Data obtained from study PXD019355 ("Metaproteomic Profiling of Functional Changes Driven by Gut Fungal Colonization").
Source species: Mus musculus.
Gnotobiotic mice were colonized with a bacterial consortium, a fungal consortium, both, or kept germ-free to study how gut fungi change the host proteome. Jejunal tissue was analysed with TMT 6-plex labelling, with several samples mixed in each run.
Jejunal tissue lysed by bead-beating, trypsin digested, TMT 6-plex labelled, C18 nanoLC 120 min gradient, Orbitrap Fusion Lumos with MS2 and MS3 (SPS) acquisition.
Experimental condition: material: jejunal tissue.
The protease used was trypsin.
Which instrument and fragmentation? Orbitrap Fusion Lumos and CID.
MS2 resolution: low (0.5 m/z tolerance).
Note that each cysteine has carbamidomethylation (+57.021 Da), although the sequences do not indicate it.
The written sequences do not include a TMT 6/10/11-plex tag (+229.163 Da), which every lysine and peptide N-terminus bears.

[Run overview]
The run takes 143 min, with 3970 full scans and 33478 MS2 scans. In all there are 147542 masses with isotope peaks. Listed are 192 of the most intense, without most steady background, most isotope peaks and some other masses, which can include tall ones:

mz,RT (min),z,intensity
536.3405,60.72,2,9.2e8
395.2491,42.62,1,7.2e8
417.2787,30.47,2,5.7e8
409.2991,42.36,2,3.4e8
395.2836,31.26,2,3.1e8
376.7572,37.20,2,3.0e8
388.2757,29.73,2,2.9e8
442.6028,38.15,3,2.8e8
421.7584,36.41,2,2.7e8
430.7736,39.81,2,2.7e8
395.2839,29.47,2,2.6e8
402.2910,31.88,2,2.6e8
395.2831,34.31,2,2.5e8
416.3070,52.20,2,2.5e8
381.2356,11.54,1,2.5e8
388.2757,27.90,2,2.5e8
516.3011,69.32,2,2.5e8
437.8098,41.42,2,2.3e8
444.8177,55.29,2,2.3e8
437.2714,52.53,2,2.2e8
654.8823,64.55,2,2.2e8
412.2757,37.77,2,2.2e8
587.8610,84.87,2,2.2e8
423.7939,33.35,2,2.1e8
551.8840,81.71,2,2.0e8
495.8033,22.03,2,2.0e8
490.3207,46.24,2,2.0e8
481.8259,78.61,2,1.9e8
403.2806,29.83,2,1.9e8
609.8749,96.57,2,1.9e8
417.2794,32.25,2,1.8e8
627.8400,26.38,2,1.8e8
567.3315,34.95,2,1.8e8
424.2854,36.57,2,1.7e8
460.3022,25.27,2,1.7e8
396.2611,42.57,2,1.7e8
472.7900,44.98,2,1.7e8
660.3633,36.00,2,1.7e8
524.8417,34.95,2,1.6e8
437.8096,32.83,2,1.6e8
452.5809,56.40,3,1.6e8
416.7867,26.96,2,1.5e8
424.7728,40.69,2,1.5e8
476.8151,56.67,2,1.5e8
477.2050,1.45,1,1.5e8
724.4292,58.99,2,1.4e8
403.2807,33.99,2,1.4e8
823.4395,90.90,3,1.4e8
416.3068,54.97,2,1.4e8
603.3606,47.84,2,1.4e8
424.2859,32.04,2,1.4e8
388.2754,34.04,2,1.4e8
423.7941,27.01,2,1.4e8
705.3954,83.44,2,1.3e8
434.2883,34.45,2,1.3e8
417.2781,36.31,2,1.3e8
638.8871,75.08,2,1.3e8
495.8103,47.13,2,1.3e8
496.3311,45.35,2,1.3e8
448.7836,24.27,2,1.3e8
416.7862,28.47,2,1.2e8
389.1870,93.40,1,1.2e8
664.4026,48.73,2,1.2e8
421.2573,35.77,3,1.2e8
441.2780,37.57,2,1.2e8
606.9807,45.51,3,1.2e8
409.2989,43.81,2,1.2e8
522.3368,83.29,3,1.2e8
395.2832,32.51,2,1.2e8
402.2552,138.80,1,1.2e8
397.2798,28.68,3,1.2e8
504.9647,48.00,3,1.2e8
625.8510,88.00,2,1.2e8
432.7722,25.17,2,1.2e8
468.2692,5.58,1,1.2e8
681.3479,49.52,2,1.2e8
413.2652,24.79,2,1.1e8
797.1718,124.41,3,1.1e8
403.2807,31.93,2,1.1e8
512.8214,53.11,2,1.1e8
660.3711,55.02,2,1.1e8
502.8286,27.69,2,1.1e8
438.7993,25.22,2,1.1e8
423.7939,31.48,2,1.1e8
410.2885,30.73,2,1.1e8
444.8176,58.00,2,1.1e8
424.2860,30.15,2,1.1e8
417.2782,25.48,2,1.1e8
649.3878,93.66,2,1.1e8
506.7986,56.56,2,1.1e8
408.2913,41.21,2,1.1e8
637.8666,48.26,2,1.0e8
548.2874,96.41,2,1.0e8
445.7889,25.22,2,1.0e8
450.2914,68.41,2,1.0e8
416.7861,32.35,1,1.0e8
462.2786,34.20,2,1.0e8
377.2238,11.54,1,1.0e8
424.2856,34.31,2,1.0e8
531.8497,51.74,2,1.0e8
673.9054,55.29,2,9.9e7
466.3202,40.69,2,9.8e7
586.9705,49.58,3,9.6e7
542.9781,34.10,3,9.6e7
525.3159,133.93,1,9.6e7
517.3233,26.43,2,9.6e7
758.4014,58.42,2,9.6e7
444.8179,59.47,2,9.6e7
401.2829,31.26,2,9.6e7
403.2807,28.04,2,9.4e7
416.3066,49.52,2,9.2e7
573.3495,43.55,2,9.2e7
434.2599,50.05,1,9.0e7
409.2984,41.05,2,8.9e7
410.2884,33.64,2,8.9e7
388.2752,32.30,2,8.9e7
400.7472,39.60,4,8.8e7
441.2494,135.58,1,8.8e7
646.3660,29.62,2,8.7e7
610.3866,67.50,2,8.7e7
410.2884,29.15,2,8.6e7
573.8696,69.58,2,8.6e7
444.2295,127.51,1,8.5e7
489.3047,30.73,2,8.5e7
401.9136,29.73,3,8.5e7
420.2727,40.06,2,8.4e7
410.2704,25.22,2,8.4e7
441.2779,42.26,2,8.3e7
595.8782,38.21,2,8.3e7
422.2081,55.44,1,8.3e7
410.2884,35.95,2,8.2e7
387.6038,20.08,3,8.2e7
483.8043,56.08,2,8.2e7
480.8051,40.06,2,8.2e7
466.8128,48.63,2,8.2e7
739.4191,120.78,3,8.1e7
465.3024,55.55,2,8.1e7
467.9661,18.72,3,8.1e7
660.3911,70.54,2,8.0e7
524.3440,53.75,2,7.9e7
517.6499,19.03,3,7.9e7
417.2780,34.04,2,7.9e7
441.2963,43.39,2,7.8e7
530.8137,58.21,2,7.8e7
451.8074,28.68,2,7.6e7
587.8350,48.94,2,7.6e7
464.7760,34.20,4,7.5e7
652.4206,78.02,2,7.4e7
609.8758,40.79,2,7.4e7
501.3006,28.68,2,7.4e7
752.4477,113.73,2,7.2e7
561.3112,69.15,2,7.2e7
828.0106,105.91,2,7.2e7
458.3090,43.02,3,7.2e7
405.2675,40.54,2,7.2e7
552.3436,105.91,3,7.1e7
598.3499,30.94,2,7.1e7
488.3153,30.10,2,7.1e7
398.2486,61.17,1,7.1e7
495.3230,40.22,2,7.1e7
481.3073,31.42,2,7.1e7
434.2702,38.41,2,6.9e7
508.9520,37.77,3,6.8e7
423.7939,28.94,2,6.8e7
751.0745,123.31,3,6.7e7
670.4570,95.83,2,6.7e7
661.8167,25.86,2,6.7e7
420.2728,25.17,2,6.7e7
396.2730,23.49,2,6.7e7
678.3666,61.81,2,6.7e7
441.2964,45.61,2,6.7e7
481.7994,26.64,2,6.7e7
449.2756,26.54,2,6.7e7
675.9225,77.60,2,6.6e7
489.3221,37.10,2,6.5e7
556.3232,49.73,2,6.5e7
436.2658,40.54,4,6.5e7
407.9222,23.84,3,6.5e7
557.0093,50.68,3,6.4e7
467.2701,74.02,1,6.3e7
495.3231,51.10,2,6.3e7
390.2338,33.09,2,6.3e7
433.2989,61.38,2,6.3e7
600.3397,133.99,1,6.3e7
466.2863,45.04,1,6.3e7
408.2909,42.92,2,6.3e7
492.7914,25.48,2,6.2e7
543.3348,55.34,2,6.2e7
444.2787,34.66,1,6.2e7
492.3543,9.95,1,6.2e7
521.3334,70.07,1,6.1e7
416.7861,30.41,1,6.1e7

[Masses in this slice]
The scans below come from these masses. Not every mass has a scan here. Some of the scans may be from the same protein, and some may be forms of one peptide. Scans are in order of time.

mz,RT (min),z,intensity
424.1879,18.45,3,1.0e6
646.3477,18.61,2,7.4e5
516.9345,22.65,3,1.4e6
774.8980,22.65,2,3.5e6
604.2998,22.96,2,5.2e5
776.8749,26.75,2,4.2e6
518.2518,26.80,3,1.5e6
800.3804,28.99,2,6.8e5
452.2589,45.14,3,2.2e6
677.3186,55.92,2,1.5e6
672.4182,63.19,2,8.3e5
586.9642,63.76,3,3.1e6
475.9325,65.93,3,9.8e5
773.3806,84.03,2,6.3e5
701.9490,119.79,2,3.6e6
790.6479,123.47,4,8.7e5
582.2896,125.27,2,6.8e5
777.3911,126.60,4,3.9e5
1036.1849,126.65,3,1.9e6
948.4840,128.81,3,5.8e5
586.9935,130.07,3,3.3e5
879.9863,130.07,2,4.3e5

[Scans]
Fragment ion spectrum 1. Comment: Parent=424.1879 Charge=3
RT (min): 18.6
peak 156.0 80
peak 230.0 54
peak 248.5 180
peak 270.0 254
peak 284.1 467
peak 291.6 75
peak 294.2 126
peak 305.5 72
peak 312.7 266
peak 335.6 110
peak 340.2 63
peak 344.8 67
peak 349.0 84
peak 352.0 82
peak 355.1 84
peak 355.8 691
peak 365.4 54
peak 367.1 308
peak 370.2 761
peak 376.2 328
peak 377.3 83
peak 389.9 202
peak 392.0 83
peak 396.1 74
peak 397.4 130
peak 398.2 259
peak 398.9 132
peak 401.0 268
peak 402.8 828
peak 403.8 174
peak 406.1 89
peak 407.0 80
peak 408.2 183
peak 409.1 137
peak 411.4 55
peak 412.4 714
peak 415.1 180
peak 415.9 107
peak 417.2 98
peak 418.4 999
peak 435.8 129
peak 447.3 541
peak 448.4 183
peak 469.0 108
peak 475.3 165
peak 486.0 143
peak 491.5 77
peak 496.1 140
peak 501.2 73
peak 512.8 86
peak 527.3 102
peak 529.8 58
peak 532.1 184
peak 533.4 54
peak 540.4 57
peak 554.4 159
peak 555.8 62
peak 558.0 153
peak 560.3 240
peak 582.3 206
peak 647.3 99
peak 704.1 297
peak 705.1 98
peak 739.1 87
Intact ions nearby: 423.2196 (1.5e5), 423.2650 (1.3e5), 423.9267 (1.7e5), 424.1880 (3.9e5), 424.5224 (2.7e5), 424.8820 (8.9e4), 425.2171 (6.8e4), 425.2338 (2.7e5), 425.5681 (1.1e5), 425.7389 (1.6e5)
Plausible peptides:
1. HEAGDMMGGH (confidence 99%)
Fragment matches:
m/z 156.0: y1 +H
m/z 270.0: y3 +GG
m/z 401.0: y4 +M
m/z 532.1: y5 +M
m/z 704.1: y7 +GD
m/z 367.1: b1 +H
m/z 496.1: b2 +E
m/z 248.5: b2^2
m/z 284.1: b3^2 +A
m/z 312.7: b4^2 +G
m/z 370.2: b5^2 +D
m/z 435.8: b6^2 +M
m/z 501.2: b7^2 +M
m/z 529.8: b8^2 +G
m/z 418.4: precursor-H2O^3
m/z 705.1: y7+i

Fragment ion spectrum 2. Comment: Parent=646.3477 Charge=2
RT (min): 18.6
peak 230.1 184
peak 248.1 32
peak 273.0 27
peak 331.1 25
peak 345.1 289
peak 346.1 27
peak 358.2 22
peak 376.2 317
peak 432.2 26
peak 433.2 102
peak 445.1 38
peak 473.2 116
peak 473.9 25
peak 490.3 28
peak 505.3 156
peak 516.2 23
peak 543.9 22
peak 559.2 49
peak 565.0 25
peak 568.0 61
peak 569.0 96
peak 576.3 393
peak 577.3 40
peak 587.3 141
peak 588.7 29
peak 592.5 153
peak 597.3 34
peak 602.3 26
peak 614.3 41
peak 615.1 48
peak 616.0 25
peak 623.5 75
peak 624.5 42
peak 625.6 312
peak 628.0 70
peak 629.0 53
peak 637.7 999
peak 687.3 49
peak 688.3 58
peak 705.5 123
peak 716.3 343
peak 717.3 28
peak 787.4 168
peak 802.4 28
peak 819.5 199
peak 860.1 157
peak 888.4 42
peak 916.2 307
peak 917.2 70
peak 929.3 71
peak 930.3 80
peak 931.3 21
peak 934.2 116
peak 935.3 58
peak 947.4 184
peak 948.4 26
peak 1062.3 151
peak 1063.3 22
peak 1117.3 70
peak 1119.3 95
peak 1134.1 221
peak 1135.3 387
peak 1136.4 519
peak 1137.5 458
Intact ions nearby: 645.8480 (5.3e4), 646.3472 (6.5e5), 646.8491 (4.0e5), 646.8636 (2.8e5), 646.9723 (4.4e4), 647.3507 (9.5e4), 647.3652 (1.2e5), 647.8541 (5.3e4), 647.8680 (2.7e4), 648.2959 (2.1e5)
Plausible peptides:
1. DQNEAEK (confidence 99%)
Fragment matches:
m/z 376.2: y1 +K
m/z 505.3: y2 +E
m/z 576.3: y3 +A
m/z 705.5: y4 +E
m/z 819.5: y5 +N
m/z 947.4: y6 +Q
m/z 345.1: b1 +D
m/z 473.2: b2 +Q
m/z 587.3: b3 +N
m/z 716.3: b4 +E
m/z 787.4: b5 +A
m/z 916.2: b6 +E
m/z 358.2: y1-H2O
m/z 687.3: y4-H2O
m/z 802.4: y5-NH3
m/z 888.4: a6
m/z 637.7: precursor-H2O^2
m/z 577.3: y3+i
m/z 717.3: b4+i
m/z 917.2: b6+i
m/z 948.4: y6+i

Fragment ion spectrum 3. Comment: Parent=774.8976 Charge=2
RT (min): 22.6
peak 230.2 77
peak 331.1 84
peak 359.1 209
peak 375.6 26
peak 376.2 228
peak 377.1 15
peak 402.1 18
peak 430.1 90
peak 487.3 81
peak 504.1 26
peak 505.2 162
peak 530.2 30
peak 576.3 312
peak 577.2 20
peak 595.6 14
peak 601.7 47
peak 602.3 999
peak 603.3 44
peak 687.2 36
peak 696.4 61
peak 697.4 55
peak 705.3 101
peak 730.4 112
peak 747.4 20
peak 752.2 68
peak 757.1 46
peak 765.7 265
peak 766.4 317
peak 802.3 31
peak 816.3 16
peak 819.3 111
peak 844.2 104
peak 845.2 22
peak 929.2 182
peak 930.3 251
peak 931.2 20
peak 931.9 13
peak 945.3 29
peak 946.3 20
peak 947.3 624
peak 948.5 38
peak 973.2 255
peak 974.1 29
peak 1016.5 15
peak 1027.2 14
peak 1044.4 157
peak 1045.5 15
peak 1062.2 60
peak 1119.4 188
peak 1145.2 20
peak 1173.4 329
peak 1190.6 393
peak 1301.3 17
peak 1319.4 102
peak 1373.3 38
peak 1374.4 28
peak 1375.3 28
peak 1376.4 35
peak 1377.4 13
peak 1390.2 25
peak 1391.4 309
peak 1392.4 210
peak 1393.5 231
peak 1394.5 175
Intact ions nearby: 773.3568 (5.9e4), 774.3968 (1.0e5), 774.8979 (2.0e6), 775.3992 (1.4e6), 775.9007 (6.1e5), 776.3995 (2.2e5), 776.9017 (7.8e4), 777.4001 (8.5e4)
Against scan 2, this peptide measures about 257.10 Da heavier. Recurring here: scan 2's y1, y2, y3, y4, y5 and y6. Shifted by that mass: that scan's b1 to 602.3 (b4 here), b2 to 730.4 (b5 here), b3 to 844.2 (b6 here), b4 to 973.2 (b7 here), b5 to 1044.4 (b8 here).
Plausible peptides:
1. EAGDQNEAEK (confidence 99%)
Fragment matches:
m/z 376.2: y1 +K
m/z 505.2: y2 +E
m/z 576.3: y3 +A
m/z 705.3: y4 +E
m/z 819.3: y5 +N
m/z 947.3: y6 +Q
m/z 1119.4: y8 +GD
m/z 1190.6: y9 +A
m/z 359.1: b1 +E
m/z 430.1: b2 +A
m/z 602.3: b4 +GD
m/z 730.4: b5 +Q
m/z 844.2: b6 +N
m/z 973.2: b7 +E
m/z 1044.4: b8 +A
m/z 1173.4: b9 +E
m/z 687.2: y4-H2O
m/z 802.3: y5-NH3
m/z 930.3: y6-NH3
m/z 331.1: a1
m/z 945.3: a7
m/z 487.3: b3 or y2-H2O
m/z 765.7: precursor-H2O^2
m/z 377.1: y1+i
m/z 577.2: y3+i
m/z 603.3: b4+i
m/z 845.2: b6+i
m/z 931.2: y6-NH3+i
m/z 948.5: y6+i
m/z 974.1: b7+i
m/z 1045.5: b8+i

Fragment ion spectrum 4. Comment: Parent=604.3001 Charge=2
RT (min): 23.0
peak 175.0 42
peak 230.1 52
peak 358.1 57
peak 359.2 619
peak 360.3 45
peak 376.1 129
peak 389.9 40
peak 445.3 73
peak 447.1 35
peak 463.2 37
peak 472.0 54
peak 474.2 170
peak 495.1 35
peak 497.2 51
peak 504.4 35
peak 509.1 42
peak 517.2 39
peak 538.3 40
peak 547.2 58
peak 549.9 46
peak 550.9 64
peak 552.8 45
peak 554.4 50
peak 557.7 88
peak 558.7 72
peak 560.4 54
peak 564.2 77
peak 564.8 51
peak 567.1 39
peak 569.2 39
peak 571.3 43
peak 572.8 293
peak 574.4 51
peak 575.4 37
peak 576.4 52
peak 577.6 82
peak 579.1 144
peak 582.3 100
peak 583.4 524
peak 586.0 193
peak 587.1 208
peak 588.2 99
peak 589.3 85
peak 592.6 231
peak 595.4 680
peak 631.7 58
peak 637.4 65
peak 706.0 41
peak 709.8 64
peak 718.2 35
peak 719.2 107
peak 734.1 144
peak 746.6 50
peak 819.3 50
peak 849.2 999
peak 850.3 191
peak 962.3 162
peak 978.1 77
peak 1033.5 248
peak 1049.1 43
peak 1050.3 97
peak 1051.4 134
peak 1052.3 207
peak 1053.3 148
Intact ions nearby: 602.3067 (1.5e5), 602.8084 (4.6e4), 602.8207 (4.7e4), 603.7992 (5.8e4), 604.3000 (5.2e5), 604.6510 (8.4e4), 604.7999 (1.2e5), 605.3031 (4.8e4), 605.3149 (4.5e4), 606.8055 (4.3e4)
Plausible peptides:
1. GASCEDIAR (confidence 99%)
Fragment matches:
m/z 175.0: y1 +R
m/z 359.2: y3 +IA
m/z 474.2: y4 +D
m/z 358.1: b2 +GA
m/z 445.3: b3 +S
m/z 734.1: b5 +CE
m/z 849.2: b6 +D
m/z 962.3: b7 +I
m/z 1033.5: b8 +A
m/z 587.1: b4-H2O
m/z 595.4: precursor-H2O^2
m/z 360.3: y3+i
m/z 588.2: b4-H2O+i

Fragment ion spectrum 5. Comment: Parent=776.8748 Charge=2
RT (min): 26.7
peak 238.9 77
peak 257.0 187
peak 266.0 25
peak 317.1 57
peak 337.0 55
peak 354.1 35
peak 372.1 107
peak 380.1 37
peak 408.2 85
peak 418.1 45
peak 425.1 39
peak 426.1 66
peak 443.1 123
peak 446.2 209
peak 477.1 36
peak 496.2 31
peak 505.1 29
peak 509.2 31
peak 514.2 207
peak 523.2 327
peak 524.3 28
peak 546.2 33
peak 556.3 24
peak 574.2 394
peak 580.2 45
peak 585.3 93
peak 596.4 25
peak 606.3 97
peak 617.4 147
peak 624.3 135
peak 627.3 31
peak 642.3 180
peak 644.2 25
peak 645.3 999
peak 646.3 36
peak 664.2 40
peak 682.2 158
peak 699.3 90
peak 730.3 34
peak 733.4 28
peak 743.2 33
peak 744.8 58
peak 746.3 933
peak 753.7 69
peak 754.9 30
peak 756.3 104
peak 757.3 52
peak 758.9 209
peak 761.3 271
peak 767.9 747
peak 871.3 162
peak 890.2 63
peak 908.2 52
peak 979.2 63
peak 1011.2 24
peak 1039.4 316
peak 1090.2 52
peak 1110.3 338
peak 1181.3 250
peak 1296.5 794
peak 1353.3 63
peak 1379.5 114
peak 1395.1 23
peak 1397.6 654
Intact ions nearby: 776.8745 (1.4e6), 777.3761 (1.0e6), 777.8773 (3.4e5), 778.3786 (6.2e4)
Plausible peptides:
1. SEQAEPPAAADTH (confidence 99%)
Fragment matches:
m/z 257.0: y2 +TH
m/z 372.1: y3 +D
m/z 443.1: y4 +A
m/z 514.2: y5 +A
m/z 585.3: y6 +A
m/z 682.2: y7 +P
m/z 908.2: y9 +EP
m/z 317.1: b1 +S
m/z 446.2: b2 +E
m/z 574.2: b3 +Q
m/z 645.3: b4 +A
m/z 871.3: b6 +EP
m/z 1039.4: b8 +PA
m/z 1110.3: b9 +A
m/z 1296.5: b11 +AD
m/z 1397.6: b12 +T
m/z 238.9: y2-H2O
m/z 354.1: y3-H2O
m/z 425.1: y4-H2O
m/z 496.2: y5-H2O
m/z 664.2: y7-H2O
m/z 761.3: y8-H2O
m/z 556.3: b3-H2O
m/z 627.3: b4-H2O
m/z 756.3: b5-H2O
m/z 1379.5: b12-H2O
m/z 418.1: a2
m/z 546.2: a3
m/z 617.4: a4
m/z 746.3: a5
m/z 767.9: precursor-H2O^2
m/z 646.3: b4+i

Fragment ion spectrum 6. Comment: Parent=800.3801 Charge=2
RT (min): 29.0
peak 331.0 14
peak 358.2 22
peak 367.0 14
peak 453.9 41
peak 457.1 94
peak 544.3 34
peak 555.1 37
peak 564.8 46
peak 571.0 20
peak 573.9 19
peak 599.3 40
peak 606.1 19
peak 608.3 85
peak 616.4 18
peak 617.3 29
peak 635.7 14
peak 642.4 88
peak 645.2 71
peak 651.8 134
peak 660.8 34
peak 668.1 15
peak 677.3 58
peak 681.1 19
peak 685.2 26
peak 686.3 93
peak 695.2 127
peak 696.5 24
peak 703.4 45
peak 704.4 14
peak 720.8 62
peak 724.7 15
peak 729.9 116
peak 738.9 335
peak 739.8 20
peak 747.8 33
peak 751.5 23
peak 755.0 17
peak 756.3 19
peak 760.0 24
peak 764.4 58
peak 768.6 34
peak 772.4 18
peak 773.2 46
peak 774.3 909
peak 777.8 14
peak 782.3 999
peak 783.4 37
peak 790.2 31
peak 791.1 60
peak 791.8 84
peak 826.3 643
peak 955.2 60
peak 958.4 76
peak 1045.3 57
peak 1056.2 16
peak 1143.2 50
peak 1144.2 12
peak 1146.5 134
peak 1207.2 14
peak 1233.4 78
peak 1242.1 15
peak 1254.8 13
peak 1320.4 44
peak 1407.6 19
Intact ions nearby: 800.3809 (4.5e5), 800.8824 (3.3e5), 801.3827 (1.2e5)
Plausible peptides:
1. QVSTEPSSTSSSSS (confidence 99%)
Fragment matches:
m/z 367.0: y4
m/z 453.9: y5 +S
m/z 555.1: y6 +T
m/z 826.3: y9 +PSS
m/z 955.2: y10 +E
m/z 1143.2: y12 +ST
m/z 358.2: b1 +Q
m/z 457.1: b2 +V
m/z 544.3: b3 +S
m/z 645.2: b4 +T
m/z 774.3: b5 +E
m/z 958.4: b7 +PS
m/z 1045.3: b8 +S
m/z 1146.5: b9 +T
m/z 1233.4: b10 +S
m/z 1320.4: b11 +S
m/z 756.3: b5-H2O
m/z 617.3: a4
m/z 1144.2: y12+i

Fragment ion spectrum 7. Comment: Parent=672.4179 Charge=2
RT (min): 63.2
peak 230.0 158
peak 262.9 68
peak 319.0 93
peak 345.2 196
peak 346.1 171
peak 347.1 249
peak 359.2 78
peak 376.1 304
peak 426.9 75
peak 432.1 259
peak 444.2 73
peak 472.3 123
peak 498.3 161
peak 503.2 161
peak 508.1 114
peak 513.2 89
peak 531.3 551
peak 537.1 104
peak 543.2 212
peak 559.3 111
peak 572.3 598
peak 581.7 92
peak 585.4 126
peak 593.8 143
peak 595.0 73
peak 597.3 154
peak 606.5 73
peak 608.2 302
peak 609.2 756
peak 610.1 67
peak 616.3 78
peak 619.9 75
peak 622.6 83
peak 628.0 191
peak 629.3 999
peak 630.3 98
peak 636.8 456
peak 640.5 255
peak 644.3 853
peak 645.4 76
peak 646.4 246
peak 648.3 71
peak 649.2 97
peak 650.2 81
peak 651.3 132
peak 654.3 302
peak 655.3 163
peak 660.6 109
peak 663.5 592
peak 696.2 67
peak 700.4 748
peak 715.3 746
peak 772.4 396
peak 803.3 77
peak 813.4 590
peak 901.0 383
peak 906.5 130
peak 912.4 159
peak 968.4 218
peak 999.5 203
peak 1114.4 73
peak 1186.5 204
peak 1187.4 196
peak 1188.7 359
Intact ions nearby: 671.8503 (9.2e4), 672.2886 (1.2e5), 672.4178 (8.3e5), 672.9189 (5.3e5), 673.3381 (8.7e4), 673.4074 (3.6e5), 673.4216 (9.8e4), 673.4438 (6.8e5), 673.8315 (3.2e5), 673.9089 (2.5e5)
Plausible peptides:
1. DSVIAGPVK (confidence 99%)
Fragment matches:
m/z 376.1: y1 +K
m/z 572.3: y3 +PV
m/z 629.3: y4 +G
m/z 700.4: y5 +A
m/z 813.4: y6 +I
m/z 912.4: y7 +V
m/z 999.5: y8 +S
m/z 345.2: b1 +D
m/z 432.1: b2 +S
m/z 531.3: b3 +V
m/z 644.3: b4 +I
m/z 715.3: b5 +A
m/z 772.4: b6 +G
m/z 968.4: b8 +PV
m/z 359.2: y1-NH3
m/z 513.2: b3-H2O
m/z 503.2: a3
m/z 616.3: a4
m/z 663.5: precursor-H2O^2
m/z 630.3: y4+i
m/z 645.4: b4+i

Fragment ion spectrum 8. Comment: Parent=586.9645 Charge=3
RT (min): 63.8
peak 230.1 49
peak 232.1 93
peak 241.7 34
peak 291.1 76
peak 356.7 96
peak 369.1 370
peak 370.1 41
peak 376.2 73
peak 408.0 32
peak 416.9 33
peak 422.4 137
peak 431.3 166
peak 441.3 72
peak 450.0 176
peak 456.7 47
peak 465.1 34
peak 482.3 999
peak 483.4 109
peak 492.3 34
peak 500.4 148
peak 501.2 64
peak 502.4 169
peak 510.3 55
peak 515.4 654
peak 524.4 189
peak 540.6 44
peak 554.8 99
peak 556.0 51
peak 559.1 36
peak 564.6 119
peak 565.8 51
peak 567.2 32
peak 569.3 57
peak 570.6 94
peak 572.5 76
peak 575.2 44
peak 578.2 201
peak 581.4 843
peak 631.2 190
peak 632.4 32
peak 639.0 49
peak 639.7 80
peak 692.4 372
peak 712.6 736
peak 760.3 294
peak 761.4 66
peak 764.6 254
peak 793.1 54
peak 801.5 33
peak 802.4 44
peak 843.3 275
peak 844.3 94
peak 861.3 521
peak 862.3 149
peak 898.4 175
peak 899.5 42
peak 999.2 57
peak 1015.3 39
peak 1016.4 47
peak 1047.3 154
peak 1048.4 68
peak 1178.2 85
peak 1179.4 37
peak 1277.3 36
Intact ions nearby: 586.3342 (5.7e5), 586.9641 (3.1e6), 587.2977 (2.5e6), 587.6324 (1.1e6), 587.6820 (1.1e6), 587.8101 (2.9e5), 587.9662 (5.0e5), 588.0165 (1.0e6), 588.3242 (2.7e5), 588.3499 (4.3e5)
Plausible peptides:
1. NSAEETWMVIHGR (confidence 99%)
Fragment matches:
m/z 232.1: y2 +GR
m/z 369.1: y3 +H
m/z 482.3: y4 +I
m/z 241.7: y4^2
m/z 581.4: y5 +V
m/z 291.1: y5^2
m/z 356.7: y6^2 +M
m/z 898.4: y7 +W
m/z 450.0: y7^2
m/z 500.4: y8^2 +T
m/z 564.6: y9^2 +E
m/z 502.4: b3 +NSA
m/z 631.2: b4 +E
m/z 760.3: b5 +E
m/z 861.3: b6 +T
m/z 1047.3: b7 +W
m/z 524.4: b7^2
m/z 1178.2: b8 +M
m/z 639.7: b9^2 +V
m/z 764.6: b11^2 +IH
m/z 793.1: b12^2 +G
m/z 843.3: b6-H2O
m/z 422.4: b6-H2O^2
m/z 515.4: b7-H2O^2
m/z 431.3: b2 or b6^2
m/z 370.1: y3+i
m/z 483.4: y4+i
m/z 632.4: b4+i
m/z 761.4: b5+i
m/z 844.3: b6-H2O+i
m/z 862.3: b6+i
m/z 899.5: y7+i
m/z 1048.4: b7+i
m/z 1179.4: b8+i

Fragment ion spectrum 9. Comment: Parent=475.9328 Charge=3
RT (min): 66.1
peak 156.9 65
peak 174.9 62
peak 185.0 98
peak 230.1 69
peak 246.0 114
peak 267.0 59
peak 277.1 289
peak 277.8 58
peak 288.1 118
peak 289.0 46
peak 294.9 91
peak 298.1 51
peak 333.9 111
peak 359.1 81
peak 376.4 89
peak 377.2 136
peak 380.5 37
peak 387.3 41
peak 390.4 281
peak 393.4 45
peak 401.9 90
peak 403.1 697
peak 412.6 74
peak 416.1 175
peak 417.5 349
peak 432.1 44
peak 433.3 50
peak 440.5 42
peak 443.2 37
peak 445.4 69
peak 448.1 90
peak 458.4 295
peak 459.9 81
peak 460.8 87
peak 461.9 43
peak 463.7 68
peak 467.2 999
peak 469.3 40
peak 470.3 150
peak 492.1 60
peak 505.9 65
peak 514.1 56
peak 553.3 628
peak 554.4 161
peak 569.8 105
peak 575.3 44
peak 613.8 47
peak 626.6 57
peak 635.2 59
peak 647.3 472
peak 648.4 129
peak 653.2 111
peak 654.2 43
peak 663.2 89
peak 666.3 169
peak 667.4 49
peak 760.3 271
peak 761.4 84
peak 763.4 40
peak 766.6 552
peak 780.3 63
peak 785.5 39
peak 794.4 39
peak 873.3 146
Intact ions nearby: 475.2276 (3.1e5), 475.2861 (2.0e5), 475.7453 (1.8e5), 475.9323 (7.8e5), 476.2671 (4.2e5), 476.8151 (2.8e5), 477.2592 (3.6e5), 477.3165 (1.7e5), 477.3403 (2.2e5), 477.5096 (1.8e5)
Plausible peptides:
1. AACDLLHQLR (confidence 99%)
Fragment matches:
m/z 174.9: y1 +R
m/z 288.1: y2 +L
m/z 416.1: y3 +Q
m/z 553.3: y4 +H
m/z 277.1: y4^2
m/z 666.3: y5 +L
m/z 333.9: y5^2
m/z 390.4: y6^2 +L
m/z 448.1: y7^2 +D
m/z 647.3: b4
m/z 760.3: b5 +L
m/z 873.3: b6 +L
m/z 505.9: b7^2 +H
m/z 569.8: b8^2 +Q
m/z 514.1: b3-H2O
m/z 554.4: y4+i
m/z 648.4: b4+i
m/z 667.4: y5+i
m/z 761.4: b5+i

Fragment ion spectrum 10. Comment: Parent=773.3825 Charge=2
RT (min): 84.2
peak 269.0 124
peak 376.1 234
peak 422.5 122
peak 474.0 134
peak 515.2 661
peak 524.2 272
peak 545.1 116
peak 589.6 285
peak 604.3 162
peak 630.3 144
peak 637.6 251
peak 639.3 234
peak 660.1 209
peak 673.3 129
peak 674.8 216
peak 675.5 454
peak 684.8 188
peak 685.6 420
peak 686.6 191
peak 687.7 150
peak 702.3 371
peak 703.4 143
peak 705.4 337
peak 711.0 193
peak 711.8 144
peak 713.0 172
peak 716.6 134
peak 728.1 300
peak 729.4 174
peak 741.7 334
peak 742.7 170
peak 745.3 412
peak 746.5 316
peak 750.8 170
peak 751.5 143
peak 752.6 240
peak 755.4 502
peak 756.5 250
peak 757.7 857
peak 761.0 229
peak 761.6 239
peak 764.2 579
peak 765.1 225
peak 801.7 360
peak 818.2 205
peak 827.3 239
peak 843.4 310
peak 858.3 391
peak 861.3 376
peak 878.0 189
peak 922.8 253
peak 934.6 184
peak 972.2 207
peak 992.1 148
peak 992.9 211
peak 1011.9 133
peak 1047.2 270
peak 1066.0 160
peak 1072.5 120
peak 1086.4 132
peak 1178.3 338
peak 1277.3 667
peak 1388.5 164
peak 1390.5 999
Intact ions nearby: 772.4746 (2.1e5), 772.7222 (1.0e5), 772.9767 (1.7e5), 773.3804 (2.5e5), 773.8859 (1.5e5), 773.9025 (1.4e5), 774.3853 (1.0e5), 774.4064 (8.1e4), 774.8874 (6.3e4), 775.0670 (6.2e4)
Compared with scan 8, this peptide measures about 213.12 Da lighter. Shared peaks include scan 8's b6, b7 and b8. Moved by the same mass: scan 8's y4 to 269.0 (y2 here).
Plausible peptides:
1. NSAEETWMVIH (confidence 90%)
Fragment matches:
m/z 269.0: y2 +IH
m/z 861.3: b6
m/z 1047.2: b7 +W
m/z 1178.3: b8 +M
m/z 1277.3: b9 +V
m/z 1390.5: b10 +I
m/z 474.0: a3
m/z 764.2: precursor-H2O^2

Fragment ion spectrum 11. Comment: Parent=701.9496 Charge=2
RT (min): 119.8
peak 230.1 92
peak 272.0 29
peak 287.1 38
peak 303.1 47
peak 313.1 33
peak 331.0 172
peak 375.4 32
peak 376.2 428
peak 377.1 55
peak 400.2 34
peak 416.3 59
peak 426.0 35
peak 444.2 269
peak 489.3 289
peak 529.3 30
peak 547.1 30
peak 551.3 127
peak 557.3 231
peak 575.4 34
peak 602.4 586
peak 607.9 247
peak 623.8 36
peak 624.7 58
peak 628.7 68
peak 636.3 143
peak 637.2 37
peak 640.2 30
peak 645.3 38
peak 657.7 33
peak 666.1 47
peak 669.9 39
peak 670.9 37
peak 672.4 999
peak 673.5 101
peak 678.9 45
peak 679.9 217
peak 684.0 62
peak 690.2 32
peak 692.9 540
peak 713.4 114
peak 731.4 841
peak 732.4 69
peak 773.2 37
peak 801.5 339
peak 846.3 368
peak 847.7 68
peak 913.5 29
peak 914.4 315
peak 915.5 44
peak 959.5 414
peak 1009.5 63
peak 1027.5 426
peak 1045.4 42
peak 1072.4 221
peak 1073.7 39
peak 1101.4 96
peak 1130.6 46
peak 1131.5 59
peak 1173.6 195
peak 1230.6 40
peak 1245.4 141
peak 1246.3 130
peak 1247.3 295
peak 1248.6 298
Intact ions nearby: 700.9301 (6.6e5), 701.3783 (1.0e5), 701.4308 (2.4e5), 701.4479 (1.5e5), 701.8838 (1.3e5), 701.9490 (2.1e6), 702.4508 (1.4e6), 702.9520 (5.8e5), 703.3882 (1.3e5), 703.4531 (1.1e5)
Plausible peptides:
1. TILDELLK (confidence 99%)
Fragment matches:
m/z 376.2: y1 +K
m/z 489.3: y2 +L
m/z 602.4: y3 +L
m/z 731.4: y4 +E
m/z 846.3: y5 +D
m/z 959.5: y6 +L
m/z 1072.4: y7 +I
m/z 331.0: b1 +T
m/z 444.2: b2 +I
m/z 557.3: b3 +L
m/z 672.4: b4 +D
m/z 801.5: b5 +E
m/z 914.4: b6 +L
m/z 1027.5: b7 +L
m/z 713.4: y4-H2O
m/z 1009.5: b7-H2O
m/z 303.1: a1
m/z 416.3: a2
m/z 529.3: a3
m/z 692.9: precursor-H2O^2
m/z 377.1: y1+i
m/z 673.5: b4+i
m/z 732.4: y4+i
m/z 915.5: b6+i

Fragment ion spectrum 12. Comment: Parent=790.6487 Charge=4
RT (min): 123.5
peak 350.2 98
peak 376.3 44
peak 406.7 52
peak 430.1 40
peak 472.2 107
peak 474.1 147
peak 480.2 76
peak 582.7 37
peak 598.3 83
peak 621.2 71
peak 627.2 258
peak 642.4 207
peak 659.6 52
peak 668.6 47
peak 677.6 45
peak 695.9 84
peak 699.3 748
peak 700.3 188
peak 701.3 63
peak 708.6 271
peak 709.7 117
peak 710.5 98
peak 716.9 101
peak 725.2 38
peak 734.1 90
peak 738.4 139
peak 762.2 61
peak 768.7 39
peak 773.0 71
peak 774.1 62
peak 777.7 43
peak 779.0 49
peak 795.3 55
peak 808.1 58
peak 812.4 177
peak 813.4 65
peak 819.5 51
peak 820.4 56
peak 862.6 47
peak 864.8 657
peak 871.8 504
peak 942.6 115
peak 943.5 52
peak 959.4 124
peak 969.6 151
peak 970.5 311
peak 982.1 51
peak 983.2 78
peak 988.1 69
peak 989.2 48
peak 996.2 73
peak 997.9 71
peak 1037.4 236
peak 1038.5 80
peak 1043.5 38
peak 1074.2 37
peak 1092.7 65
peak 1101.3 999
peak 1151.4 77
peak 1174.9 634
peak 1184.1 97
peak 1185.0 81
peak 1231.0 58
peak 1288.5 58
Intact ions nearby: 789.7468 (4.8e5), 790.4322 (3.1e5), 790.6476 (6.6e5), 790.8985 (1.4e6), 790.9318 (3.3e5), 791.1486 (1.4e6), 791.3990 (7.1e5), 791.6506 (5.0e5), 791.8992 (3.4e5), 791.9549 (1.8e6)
Plausible peptides:
1. TYWDLEFPHPVLPNFDFIGGLHCR (confidence 99%)
Fragment matches:
m/z 472.2: y3 +HCR
m/z 642.4: y5 +GL
m/z 699.3: y6 +G
m/z 350.2: y6^2
m/z 812.4: y7 +I
m/z 406.7: y7^2
m/z 959.4: y8 +F
m/z 480.2: y8^2
m/z 716.9: y12^2
m/z 871.8: y15^2 +PVL
m/z 627.2: y16^3 +H
m/z 1037.4: b6
m/z 864.8: b12^2
m/z 1043.5: b15^2 +PNF
m/z 1101.3: b16^2 +D
m/z 1174.9: b17^2 +F
m/z 1231.0: b18^2 +I
m/z 942.6: b22^3
m/z 700.3: y6+i
m/z 813.4: y7+i
m/z 1038.5: b6+i

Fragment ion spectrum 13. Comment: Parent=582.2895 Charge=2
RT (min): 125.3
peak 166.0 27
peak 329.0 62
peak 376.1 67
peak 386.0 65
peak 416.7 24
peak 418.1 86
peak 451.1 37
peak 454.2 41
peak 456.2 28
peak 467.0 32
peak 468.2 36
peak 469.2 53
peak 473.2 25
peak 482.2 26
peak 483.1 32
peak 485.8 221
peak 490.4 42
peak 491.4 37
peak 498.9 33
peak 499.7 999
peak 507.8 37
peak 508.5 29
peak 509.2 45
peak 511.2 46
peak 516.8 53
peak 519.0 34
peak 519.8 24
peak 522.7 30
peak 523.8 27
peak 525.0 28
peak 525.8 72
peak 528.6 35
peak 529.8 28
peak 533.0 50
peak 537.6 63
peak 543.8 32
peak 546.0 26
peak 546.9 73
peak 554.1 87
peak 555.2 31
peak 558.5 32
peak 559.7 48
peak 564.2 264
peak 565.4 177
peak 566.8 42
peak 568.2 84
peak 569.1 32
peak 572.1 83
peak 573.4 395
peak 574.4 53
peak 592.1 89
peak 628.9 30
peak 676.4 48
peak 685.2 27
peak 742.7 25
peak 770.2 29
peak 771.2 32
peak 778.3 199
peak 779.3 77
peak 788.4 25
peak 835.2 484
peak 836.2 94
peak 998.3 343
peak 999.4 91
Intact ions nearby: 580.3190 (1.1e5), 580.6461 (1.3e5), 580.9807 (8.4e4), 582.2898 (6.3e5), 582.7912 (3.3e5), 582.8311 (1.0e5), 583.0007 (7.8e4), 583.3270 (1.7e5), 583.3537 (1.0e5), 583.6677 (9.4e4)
Plausible peptides:
1. QSFWGYF (confidence 90%)
Fragment matches:
m/z 166.0: y1 +F
m/z 329.0: y2 +Y
m/z 386.0: y3 +G
m/z 572.1: y4 +W
m/z 592.1: b3 +QSF
m/z 778.3: b4 +W
m/z 835.2: b5 +G
m/z 998.3: b6 +Y
m/z 554.1: y4-H2O
m/z 564.2: a3
m/z 573.4: precursor-H2O^2
m/z 555.2: y4-H2O+i
m/z 779.3: b4+i
m/z 836.2: b5+i
m/z 999.4: b6+i

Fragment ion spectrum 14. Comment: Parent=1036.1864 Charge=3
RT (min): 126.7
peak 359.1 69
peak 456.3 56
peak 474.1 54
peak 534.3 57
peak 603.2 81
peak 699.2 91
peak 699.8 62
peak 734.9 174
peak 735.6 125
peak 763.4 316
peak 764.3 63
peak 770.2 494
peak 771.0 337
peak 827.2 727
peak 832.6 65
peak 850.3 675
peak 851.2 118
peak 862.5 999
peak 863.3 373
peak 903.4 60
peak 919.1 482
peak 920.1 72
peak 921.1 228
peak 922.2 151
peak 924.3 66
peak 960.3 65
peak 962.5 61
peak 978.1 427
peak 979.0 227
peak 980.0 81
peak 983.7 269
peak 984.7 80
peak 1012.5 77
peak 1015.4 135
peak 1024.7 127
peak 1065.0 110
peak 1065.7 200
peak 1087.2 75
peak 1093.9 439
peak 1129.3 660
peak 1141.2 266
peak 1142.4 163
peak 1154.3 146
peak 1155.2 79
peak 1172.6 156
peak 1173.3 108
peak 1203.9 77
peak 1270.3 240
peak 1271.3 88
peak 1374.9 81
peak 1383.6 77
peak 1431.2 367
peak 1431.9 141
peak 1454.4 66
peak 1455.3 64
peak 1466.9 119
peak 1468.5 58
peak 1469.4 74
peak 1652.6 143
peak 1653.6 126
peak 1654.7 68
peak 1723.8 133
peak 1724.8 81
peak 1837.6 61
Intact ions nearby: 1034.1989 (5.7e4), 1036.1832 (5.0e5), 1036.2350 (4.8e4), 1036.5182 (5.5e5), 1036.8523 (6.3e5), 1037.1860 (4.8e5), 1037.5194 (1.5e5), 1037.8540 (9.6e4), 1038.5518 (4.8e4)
Plausible peptides:
1. ILGPGAGEMVNEAALALEYGASCEDIAR (confidence 99%)
Fragment matches:
m/z 359.1: y3 +IAR
m/z 474.1: y4 +D
m/z 603.2: y5 +E
m/z 763.4: y6 +C
m/z 850.3: y7 +S
m/z 921.1: y8 +A
m/z 978.1: y9 +G
m/z 1141.2: y10 +Y
m/z 1270.3: y11 +E
m/z 1383.6: y12 +L
m/z 1454.4: y13 +A
m/z 456.3: b2 +IL
m/z 924.3: b8
m/z 1154.3: b10 +MV
m/z 699.2: b12^2 +NE
m/z 1468.5: b13 +A
m/z 734.9: b13^2
m/z 770.2: b14^2 +A
m/z 1652.6: b15 +L
m/z 827.2: b15^2
m/z 1723.8: b16 +A
m/z 862.5: b16^2
m/z 919.1: b17^2 +L
m/z 983.7: b18^2 +E
m/z 1065.0: b19^2 +Y
m/z 1093.9: b20^2 +G
m/z 1129.3: b21^2 +A
m/z 1172.6: b22^2 +S
m/z 1374.9: b25^2 +CED
m/z 1431.2: b26^2 +I
m/z 1466.9: b27^2 +A
m/z 903.4: y8-H2O
m/z 960.3: y9-H2O
m/z 764.3: y6+i
m/z 851.2: y7+i
m/z 922.2: y8+i
m/z 979.0: y9+i
m/z 1142.4: y10+i
m/z 1155.2: b10+i
m/z 1271.3: y11+i
m/z 1455.3: y13+i
m/z 1653.6: b15+i
m/z 1724.8: b16+i

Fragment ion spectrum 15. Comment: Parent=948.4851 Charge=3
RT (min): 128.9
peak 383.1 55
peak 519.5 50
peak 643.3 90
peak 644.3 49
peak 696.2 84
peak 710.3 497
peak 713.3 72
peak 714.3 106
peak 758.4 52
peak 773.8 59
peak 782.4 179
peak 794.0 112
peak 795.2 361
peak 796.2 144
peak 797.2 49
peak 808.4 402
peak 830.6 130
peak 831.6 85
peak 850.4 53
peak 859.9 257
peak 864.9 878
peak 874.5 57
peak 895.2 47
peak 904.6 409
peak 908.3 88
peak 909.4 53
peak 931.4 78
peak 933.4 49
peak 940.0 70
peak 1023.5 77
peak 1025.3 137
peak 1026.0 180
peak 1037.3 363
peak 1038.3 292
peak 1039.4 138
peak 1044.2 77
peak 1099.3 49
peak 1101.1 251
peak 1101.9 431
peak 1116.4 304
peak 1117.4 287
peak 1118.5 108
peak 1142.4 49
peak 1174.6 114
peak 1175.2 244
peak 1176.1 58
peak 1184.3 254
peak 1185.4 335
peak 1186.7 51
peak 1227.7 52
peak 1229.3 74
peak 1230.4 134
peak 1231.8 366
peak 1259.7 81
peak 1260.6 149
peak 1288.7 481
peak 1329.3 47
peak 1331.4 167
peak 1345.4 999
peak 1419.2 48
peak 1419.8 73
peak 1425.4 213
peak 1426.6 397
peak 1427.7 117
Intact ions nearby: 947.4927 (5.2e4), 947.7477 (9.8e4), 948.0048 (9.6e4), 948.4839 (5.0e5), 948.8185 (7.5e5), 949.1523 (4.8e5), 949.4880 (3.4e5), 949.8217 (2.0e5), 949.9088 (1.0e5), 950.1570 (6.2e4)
Compared with scan 12, this peptide measures about 316.13 Da lighter. Shared peaks include that scan's b6, b12^2, b16^2 and b17^2. Shifted by that mass, divided by the ion's charge: scan 12's y6 to 383.1 (y4 here), y8 to 643.3 (y6 here), y15^2 to 713.3 (y13^2 here).
Plausible peptides:
1. TYWDLEFPHPVLPNFDFIGGLH (confidence 99%)
Fragment matches:
m/z 383.1: y4
m/z 643.3: y6 +FI
m/z 1116.4: y10
m/z 1229.3: y11 +L
m/z 1425.4: y13 +PV
m/z 713.3: y13^2
m/z 830.6: y15^2 +PH
m/z 1025.3: y18^2 +LEF
m/z 1175.2: y20^2 +WD
m/z 795.2: b4
m/z 908.3: b5 +L
m/z 1037.3: b6 +E
m/z 1184.3: b7 +F
m/z 710.3: b9^2 +PH
m/z 808.4: b11^2 +PV
m/z 864.9: b12^2 +L
m/z 1101.1: b16^2
m/z 1174.6: b17^2 +F
m/z 1259.7: b19^2 +IG
m/z 1099.3: y10-NH3
m/z 644.3: y6+i
m/z 796.2: b4+i
m/z 909.4: b5+i
m/z 1038.3: b6+i

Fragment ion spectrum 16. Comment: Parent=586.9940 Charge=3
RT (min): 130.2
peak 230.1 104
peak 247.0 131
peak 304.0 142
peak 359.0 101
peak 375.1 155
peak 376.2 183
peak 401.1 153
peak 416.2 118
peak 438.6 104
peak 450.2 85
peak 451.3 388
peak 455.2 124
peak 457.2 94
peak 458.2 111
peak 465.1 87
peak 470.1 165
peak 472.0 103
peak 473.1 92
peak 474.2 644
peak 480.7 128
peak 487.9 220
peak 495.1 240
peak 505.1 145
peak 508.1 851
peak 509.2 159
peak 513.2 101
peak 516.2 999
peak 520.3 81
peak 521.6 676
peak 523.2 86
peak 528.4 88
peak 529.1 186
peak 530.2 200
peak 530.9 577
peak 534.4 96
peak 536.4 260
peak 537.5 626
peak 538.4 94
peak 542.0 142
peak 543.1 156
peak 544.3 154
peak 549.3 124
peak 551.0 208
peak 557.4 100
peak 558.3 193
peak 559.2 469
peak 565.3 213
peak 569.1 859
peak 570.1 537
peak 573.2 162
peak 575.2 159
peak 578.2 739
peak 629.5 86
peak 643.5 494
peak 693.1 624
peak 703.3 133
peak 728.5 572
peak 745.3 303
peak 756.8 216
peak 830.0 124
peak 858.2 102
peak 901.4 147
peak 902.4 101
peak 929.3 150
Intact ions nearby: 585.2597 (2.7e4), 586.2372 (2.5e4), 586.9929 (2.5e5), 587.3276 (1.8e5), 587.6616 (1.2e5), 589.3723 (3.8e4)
Plausible peptides:
1. IPNIYAIGDVVAGPM (confidence 90%)
Fragment matches:
m/z 247.0: y2 +PM
m/z 304.0: y3 +G
m/z 375.1: y4 +A
m/z 474.2: y5 +V
m/z 573.2: y6 +V
m/z 745.3: y8 +GD
m/z 929.3: y10 +AI
m/z 508.1: b7^2
m/z 643.5: b10^2 +GDV
m/z 693.1: b11^2 +V
m/z 728.5: b12^2 +A
m/z 536.4: b8^2 or b3-H2O

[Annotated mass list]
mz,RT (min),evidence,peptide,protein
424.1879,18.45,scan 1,HEAGDMMGGH,Ctsb
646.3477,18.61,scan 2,DQNEAEK,Nherf1
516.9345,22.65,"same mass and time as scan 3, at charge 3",EAGDQNEAEK,Nherf1
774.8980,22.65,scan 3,EAGDQNEAEK,Nherf1
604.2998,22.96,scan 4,GASCEDIAR,Dld
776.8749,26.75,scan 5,SEQAEPPAAADTH,Nherf1
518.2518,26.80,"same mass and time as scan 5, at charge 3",SEQAEPPAAADTH,Nherf1
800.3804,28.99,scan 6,QVSTEPSSTSSSSS,Nherf1
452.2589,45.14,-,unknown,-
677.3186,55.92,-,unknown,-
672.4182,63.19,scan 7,DSVIAGPVK,Coro2a
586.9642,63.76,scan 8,NSAEETWMVIHGR,Cyb5b
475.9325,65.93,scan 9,AACDLLHQLR,Aprt
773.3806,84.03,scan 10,NSAEETWMVIH,Cyb5b
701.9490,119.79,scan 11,TILDELLK,Ugt2b34
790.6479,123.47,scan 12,TYWDLEFPHPVLPNFDFIGGLHCR,Ugt2b34
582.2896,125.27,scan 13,QSFWGYF,Ugt2b34
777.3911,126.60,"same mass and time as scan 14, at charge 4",ILGPGAGEMVNEAALALEYGASCEDIAR,Dld
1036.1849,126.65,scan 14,ILGPGAGEMVNEAALALEYGASCEDIAR,Dld
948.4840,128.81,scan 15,TYWDLEFPHPVLPNFDFIGGLH,Ugt2b34
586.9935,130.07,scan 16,IPNIYAIGDVVAGPM,Dld
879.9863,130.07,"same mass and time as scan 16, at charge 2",IPNIYAIGDVVAGPM,Dld

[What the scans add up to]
- Scans 2, 3, 5 and 6: 4 peptides of Na(+)/H(+) exchange regulatory cofactor NHE-RF1 (Nherf1, P70441). These scans cover residues 117-139 and 301-314 of its 355 residues.
- Scans 4, 14 and 16: 3 peptides of Dihydrolipoyl dehydrogenase, mitochondrial (Dld, O08749). These scans cover residues 347-361 and 455-482 of its 509 residues.
- Scans 8 and 10: 2 peptides of Cytochrome b5 type B (Cyb5b, Q9CQX2). These scans cover residues 32-44 of its 146 residues.
- Scans 11, 12, 13 and 15: 4 peptides of UDP-glucuronosyltransferase (Ugt2b34, Q8K154). These scans cover residues 43-50, 106-112 and 263-286 of its 532 residues.